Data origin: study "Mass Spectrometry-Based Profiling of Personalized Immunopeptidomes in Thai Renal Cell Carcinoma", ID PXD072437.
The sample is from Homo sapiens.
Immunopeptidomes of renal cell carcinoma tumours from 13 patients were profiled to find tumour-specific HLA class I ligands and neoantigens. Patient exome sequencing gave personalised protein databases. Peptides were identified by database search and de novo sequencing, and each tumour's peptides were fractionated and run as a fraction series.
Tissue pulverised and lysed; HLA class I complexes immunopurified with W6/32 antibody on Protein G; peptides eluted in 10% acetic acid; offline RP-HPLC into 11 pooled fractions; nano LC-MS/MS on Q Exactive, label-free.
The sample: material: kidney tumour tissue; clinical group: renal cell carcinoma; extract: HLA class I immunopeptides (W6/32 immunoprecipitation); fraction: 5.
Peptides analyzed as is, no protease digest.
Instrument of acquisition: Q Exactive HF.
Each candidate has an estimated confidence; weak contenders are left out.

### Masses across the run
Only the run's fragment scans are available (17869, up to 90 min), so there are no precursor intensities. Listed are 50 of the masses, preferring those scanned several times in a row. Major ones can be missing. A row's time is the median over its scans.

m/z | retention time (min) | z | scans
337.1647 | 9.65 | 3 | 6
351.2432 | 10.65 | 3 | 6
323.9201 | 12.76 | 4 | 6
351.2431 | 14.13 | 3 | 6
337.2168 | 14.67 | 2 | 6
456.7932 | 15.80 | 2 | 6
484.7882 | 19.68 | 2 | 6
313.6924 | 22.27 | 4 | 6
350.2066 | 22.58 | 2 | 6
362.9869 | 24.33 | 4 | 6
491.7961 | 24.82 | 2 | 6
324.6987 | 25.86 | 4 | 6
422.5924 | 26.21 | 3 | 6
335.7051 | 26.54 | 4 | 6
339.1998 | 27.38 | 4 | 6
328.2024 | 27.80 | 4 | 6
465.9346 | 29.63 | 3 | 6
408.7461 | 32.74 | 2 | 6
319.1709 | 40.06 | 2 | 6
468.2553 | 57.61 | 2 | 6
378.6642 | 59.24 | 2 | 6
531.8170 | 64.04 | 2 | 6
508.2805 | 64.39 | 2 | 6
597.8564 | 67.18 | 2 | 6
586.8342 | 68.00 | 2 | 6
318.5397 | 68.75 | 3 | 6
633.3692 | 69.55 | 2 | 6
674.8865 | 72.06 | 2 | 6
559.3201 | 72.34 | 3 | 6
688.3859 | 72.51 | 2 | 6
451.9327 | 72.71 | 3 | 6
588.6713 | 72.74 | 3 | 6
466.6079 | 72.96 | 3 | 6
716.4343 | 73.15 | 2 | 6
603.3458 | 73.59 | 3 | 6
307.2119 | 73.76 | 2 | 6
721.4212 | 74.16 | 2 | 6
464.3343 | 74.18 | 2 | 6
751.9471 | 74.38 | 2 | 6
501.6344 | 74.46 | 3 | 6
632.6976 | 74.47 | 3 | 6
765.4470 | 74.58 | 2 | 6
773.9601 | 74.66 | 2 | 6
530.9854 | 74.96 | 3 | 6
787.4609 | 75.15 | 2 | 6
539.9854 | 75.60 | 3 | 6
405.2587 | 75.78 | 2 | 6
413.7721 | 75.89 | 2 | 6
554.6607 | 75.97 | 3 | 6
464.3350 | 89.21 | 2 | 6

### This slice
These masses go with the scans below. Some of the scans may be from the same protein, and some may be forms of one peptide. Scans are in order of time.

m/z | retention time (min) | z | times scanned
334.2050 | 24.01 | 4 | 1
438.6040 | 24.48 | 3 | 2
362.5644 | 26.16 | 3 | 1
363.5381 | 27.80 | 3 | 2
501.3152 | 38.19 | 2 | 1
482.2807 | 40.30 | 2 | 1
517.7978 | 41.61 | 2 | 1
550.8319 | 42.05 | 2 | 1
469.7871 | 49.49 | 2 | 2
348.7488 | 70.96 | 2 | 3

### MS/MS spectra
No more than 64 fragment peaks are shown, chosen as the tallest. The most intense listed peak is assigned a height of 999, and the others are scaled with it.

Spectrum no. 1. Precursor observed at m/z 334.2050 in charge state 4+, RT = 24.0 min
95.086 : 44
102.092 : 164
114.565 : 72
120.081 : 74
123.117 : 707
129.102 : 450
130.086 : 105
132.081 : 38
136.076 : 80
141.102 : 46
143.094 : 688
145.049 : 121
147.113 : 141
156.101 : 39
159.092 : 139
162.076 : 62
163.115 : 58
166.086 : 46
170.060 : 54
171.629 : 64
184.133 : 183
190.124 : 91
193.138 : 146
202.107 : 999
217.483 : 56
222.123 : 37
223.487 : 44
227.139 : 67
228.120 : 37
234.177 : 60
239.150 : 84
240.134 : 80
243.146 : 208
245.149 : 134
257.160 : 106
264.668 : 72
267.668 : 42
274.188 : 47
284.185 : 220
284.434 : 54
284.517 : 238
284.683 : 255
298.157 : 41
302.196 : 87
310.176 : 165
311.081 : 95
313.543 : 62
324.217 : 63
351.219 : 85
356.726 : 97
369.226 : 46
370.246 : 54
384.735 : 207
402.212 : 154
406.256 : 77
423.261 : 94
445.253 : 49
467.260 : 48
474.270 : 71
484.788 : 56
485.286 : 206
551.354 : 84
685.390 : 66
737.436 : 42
Sequence: KQINLWKIYK
Conf.: firm, 99%
Source protein: AT-rich interactive domain-containing protein 5A (ARID5A, Q03989)
Assignments: 120.081 is b2-H2O++ | 129.102 is y1-H2O | 130.086 is y1-NH3 | 136.076 is immonium Y | 147.113 is y1 | 159.092 is immonium W | 239.150 is b2-H2O | 240.134 is b2-NH3 | 257.160 is b2 | 267.668 is y4-NH3++ | 310.176 is y2 | 370.246 is b3 | 423.261 is y3 | 467.260 is b4-NH3 | 474.270 is y7-NH3++ | 551.354 is y4 | 737.436 is y5

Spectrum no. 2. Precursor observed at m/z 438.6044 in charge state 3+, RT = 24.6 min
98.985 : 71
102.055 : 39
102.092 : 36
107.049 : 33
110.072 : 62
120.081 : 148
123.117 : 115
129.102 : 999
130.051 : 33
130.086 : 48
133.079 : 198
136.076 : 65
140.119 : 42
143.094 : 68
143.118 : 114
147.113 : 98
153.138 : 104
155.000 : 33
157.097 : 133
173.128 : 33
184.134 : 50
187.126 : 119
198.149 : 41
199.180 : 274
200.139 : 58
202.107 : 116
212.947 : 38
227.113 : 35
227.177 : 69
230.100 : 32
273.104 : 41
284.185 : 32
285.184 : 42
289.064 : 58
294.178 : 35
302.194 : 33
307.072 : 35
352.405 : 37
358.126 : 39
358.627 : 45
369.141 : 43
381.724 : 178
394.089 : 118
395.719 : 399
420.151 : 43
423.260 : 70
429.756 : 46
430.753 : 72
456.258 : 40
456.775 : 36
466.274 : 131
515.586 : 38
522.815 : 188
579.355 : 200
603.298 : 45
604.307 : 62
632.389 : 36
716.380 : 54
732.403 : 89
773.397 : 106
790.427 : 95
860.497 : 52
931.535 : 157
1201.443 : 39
Sequence: GVIIAKKYFFK
Conf.: firm, 99%
Source protein: Hepatitis A virus cellular receptor 1 (HAVCR1, Q96D42)
Assignments: 120.081 is immonium F | 129.102 is a2 | 130.086 is y1-NH3 | 136.076 is immonium Y | 147.113 is y1 | 157.097 is b2 | 199.180 is int(II-CO) | 200.139 is int(AK) | 227.177 is int(II) | 294.178 is y2 | 430.753 is y6++ | 466.274 is y7++ | 522.815 is y8++ | 579.355 is y9++ | 604.307 is y4 | 732.403 is y5 | 860.497 is y6 | 931.535 is y7

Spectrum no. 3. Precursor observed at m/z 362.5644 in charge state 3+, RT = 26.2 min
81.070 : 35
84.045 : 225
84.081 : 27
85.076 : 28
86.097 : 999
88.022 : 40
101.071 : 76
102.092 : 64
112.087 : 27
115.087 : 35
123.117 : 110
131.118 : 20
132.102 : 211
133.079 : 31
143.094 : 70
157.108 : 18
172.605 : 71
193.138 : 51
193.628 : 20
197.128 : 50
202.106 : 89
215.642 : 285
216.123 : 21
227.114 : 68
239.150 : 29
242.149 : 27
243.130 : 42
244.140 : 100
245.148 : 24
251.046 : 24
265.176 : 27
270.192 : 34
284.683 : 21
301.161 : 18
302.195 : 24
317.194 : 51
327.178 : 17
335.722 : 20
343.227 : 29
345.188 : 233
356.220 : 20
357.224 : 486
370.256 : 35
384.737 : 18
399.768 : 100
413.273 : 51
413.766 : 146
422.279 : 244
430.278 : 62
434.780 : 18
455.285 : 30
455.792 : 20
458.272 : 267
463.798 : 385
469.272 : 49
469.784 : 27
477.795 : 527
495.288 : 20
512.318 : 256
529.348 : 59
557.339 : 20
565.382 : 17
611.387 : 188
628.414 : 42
Sequence: SRTLVRLQL
Conf.: firm, 99%
Source protein: Ras-related protein Rab-32 (RAB32, Q13637)
Assignments: 84.045 is immonium Q-NH3 | 86.097 is immonium L/I | 101.071 is immonium Q | 112.087 is immonium R-NH3 | 132.102 is y1 | 227.114 is b2-NH3 | 242.149 is y2-H2O | 243.130 is y2-NH3 | 244.140 is b2 | 265.176 is y4++ | 270.192 is int(RL) | 317.194 is a3 | 327.178 is b3-H2O | 345.188 is b3 | 356.220 is y3-NH3 | 357.224 is b6++ | 413.766 is b7++ | 430.278 is a4 | 458.272 is b4 | 477.795 is b8++ | 512.318 is y4-NH3 | 529.348 is y4 | 557.339 is b5 | 611.387 is y5-NH3 | 628.414 is y5

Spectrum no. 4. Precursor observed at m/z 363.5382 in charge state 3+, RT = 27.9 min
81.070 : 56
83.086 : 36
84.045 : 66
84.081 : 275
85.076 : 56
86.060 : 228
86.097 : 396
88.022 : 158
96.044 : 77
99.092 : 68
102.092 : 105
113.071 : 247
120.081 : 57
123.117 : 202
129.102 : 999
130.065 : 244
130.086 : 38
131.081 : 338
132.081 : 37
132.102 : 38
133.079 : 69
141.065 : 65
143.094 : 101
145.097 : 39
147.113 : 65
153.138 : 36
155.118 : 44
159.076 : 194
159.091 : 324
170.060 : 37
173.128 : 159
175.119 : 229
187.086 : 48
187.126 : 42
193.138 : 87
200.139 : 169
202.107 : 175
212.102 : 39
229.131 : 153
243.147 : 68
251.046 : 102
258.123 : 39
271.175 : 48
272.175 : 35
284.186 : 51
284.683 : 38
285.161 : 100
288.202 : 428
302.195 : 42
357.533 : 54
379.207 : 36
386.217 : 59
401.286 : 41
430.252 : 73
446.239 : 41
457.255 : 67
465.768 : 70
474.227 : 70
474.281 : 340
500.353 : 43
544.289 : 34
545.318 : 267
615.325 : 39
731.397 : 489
Sequence: GTAKWAWLR
Conf.: firm, 99%
Source protein: Superkiller complex protein 3 (SKIC3, Q6PGP7)
Assignments: 84.081 is immonium K-NH3 | 86.097 is immonium L/I | 131.081 is a2 | 141.065 is b2-H2O | 159.076 is b2 | 159.091 is immonium W | 175.119 is y1 | 200.139 is int(AK) | 212.102 is b3-H2O | 229.131 is y3-NH3++ | 258.123 is int(WA) | 271.175 is y2-NH3 | 288.202 is y2 | 357.533 is p-H2O+++ | 386.217 is int(AKW) | 430.252 is y6++ | 457.255 is y3-NH3 | 465.768 is y7++ | 474.281 is y3 | 544.289 is b5 | 545.318 is y4 | 615.325 is b6 | 731.397 is y5

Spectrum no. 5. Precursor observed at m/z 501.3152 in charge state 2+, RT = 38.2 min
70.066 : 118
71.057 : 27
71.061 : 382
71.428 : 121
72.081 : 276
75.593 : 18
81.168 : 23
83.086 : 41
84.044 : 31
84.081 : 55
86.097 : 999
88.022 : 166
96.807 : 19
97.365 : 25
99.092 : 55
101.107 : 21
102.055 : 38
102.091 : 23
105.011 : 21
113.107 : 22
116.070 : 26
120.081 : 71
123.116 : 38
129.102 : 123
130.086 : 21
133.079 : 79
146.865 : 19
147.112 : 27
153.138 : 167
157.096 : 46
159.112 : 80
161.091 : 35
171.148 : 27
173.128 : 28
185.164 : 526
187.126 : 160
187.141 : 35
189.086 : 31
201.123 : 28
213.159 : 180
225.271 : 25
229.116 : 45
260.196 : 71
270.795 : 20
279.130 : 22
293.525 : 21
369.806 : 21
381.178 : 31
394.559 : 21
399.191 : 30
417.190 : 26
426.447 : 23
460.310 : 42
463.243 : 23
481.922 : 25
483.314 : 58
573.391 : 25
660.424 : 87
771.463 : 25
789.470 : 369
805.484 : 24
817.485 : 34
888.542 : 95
Sequence: IVESLSLLK
Conf.: firm, 98%
Source protein: Dynamin-like GTPase OPA1, mitochondrial (OPA1, O60313)
Assignments: 72.081 is immonium V | 84.044 is immonium E-H2O | 84.081 is immonium K-NH3 | 86.097 is immonium L/I | 101.107 is immonium K | 102.055 is immonium E | 129.102 is y1-H2O | 130.086 is y1-NH3 | 147.112 is y1 | 173.128 is int(SL-CO) | 185.164 is a2 | 201.123 is int(SL) | 213.159 is b2 | 229.116 is int(VE) | 260.196 is y2 | 460.310 is y4 | 573.391 is y5 | 660.424 is y6 | 771.463 is y7-H2O | 789.470 is y7 | 888.542 is y8

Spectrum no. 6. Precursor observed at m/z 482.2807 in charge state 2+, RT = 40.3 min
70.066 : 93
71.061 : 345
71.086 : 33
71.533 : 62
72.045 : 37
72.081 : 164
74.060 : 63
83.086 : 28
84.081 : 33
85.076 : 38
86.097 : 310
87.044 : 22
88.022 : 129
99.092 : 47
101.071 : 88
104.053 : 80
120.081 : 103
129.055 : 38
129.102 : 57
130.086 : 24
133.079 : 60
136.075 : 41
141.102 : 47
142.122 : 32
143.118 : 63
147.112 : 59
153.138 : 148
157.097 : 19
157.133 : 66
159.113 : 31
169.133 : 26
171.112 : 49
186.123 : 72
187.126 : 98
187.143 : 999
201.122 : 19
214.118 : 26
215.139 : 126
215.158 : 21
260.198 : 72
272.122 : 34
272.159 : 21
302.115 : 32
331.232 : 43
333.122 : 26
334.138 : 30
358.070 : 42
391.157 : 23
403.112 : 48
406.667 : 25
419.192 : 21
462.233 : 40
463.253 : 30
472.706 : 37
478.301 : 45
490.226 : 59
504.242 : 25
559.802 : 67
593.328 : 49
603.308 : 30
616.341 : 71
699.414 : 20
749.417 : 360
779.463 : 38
Sequence: TIGVDFALK
Conf.: firm, 99%
Source protein: Ras-related protein Rab-32 (RAB32, Q13637) (or a close relative)
Assignments: 72.081 is immonium V | 74.060 is a1 | 84.081 is immonium K-NH3 | 86.097 is immonium L/I | 120.081 is immonium F | 129.102 is y1-H2O | 130.086 is y1-NH3 | 143.118 is int(IG-CO) | 147.112 is y1 | 157.097 is int(GV) | 171.112 is int(IG) | 187.143 is a2 | 215.139 is b2 | 260.198 is y2 | 272.122 is int(GVD) | 272.159 is b3 | 331.232 is y3 | 334.138 is int(DFA) | 419.192 is int(GVDF) | 478.301 is y4 | 593.328 is y5 | 749.417 is y7

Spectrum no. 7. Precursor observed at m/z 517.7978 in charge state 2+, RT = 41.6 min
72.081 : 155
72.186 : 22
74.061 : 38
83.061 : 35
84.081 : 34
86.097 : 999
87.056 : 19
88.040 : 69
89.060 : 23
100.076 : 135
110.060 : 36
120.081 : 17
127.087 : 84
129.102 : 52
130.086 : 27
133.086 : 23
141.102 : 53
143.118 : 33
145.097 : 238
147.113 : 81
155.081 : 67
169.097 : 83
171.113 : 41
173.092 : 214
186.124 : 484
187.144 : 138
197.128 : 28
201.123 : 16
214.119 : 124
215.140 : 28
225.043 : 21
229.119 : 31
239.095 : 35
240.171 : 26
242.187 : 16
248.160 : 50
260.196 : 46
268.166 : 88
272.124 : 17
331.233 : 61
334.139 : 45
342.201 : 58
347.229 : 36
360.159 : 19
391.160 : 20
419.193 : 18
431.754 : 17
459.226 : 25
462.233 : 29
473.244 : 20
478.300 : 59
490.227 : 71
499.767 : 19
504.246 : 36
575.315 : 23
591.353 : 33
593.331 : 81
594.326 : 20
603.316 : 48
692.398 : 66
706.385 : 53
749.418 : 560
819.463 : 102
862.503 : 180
Relative to scan 6, the neutral mass is about 71.03 Da heavier. Recurring here: that scan's y1, y2, y3, y4, y5 and y7.
Sequence: ATIGVDFALK
Conf.: firm, 99%
Source protein: Ras-related protein Rab-32 (RAB32, Q13637) (or a close relative)
Assignments: 72.081 is immonium V | 74.061 is immonium T | 84.081 is immonium K-NH3 | 86.097 is immonium L/I | 88.040 is immonium D | 120.081 is immonium F | 129.102 is y1-H2O | 130.086 is y1-NH3 | 143.118 is int(IG-CO) | 145.097 is a2 | 147.113 is y1 | 155.081 is b2-H2O | 171.113 is int(IG) | 173.092 is b2 | 187.144 is int(TI-CO) | 197.128 is int(TI-H2O) | 215.140 is int(TI) | 242.187 is y2-H2O | 260.196 is y2 | 268.166 is b3-H2O | 272.124 is int(GVD) | 331.233 is y3 | 334.139 is int(DFA) | 419.193 is int(GVDF) | 431.754 is y8++ | 478.300 is y4 | 575.315 is y5-H2O | 593.331 is y5 | 692.398 is y6 | 749.418 is y7 | 862.503 is y8

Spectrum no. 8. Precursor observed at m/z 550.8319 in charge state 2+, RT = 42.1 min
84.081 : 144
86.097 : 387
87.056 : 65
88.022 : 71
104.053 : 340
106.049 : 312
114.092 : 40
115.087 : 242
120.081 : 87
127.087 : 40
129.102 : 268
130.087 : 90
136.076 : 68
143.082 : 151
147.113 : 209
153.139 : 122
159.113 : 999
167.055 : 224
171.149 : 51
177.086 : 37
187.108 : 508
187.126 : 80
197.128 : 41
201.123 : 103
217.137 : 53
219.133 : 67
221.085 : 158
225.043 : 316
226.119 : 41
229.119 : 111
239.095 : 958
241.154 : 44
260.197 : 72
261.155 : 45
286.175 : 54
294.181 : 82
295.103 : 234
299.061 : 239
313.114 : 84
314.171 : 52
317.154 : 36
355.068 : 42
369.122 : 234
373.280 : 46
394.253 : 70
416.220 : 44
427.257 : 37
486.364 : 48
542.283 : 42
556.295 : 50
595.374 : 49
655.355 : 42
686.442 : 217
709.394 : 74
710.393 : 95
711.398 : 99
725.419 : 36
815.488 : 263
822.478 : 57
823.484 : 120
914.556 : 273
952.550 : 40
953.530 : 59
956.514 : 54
Sequence: SVVEAELLLK
Conf.: firm, 99%
Source protein: Mediator of RNA polymerase II transcription subunit 12 (MED12, Q93074) (or a close relative)
Assignments: 84.081 is immonium K-NH3 | 86.097 is immonium L/I | 129.102 is y1-H2O | 130.087 is y1-NH3 | 147.113 is y1 | 159.113 is a2 | 187.108 is b2 | 260.197 is y2 | 286.175 is b3 | 314.171 is int(AEL) | 373.280 is y3 | 427.257 is int(AELL) | 486.364 is y4 | 686.442 is y6 | 815.488 is y7 | 914.556 is y8

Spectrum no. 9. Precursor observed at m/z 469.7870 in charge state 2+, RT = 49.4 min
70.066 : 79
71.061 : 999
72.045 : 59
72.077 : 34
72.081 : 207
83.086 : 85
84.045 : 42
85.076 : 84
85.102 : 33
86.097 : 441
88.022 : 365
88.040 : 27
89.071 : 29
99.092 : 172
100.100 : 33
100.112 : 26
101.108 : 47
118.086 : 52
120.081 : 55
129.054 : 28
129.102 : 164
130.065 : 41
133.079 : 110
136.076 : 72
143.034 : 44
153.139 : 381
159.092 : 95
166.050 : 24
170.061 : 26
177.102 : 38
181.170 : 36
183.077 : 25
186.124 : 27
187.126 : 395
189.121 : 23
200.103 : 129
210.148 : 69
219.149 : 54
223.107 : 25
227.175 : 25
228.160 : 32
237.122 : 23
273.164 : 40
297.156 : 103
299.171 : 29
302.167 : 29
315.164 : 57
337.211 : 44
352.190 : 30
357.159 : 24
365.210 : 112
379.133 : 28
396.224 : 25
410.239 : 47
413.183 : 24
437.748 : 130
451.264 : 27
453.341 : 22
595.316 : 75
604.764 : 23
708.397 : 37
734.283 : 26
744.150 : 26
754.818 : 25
Sequence: AQVPAQLLV
Conf.: good, 95%
Source protein: Monocyte differentiation antigen CD14 (CD14, P08571)
Assignments: 70.066 is immonium P | 72.081 is immonium V | 84.045 is immonium Q-NH3 | 86.097 is immonium L/I | 118.086 is y1 | 183.077 is b2-NH3 | 200.103 is b2 | 299.171 is b3 | 396.224 is b4 | 595.316 is b6 | 708.397 is b7

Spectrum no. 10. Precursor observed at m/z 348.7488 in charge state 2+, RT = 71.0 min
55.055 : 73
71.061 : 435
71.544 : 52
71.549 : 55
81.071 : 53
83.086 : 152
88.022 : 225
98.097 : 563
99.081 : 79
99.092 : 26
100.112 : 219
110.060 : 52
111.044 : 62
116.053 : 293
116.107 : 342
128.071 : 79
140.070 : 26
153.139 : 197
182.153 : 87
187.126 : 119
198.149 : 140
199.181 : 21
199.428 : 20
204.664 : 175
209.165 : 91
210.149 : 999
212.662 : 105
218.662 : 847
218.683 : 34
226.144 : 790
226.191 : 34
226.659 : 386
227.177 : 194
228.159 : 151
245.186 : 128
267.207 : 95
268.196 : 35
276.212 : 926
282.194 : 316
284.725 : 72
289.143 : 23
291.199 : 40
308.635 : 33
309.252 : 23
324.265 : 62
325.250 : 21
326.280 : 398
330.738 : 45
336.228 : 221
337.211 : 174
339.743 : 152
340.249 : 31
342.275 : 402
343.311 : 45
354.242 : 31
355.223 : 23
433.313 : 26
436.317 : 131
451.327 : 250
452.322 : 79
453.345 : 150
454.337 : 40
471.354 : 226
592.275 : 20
Sequence: unassigned

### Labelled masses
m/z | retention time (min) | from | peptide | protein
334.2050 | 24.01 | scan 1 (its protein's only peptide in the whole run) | KQINLWKIYK | ARID5A (rests on one peptide)
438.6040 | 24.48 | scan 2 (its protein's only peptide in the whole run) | GVIIAKKYFFK | HAVCR1 (rests on one peptide)
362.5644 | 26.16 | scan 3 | SRTLVRLQL | RAB32
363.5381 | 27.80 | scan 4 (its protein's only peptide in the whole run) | GTAKWAWLR | SKIC3 (rests on one peptide)
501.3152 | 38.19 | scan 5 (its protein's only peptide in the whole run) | IVESLSLLK | OPA1 (rests on one peptide)
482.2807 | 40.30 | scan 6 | TIGVDFALK | RAB32 (or a close relative)
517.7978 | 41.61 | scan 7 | ATIGVDFALK | RAB32 (or a close relative)
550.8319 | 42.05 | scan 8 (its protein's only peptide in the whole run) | SVVEAELLLK | MED12 (or a close relative) (rests on one peptide)
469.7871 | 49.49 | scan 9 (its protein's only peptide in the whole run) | AQVPAQLLV | CD14 (rests on one peptide)
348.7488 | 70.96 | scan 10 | unlabelled | -

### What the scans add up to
- Scans 3, 6 and 7: 3 peptides of Ras-related protein Rab-32 (RAB32, Q13637). These scans cover residues 56-65 and 71-79 of its 225 residues. 2 of the peptides could also come from a close relative.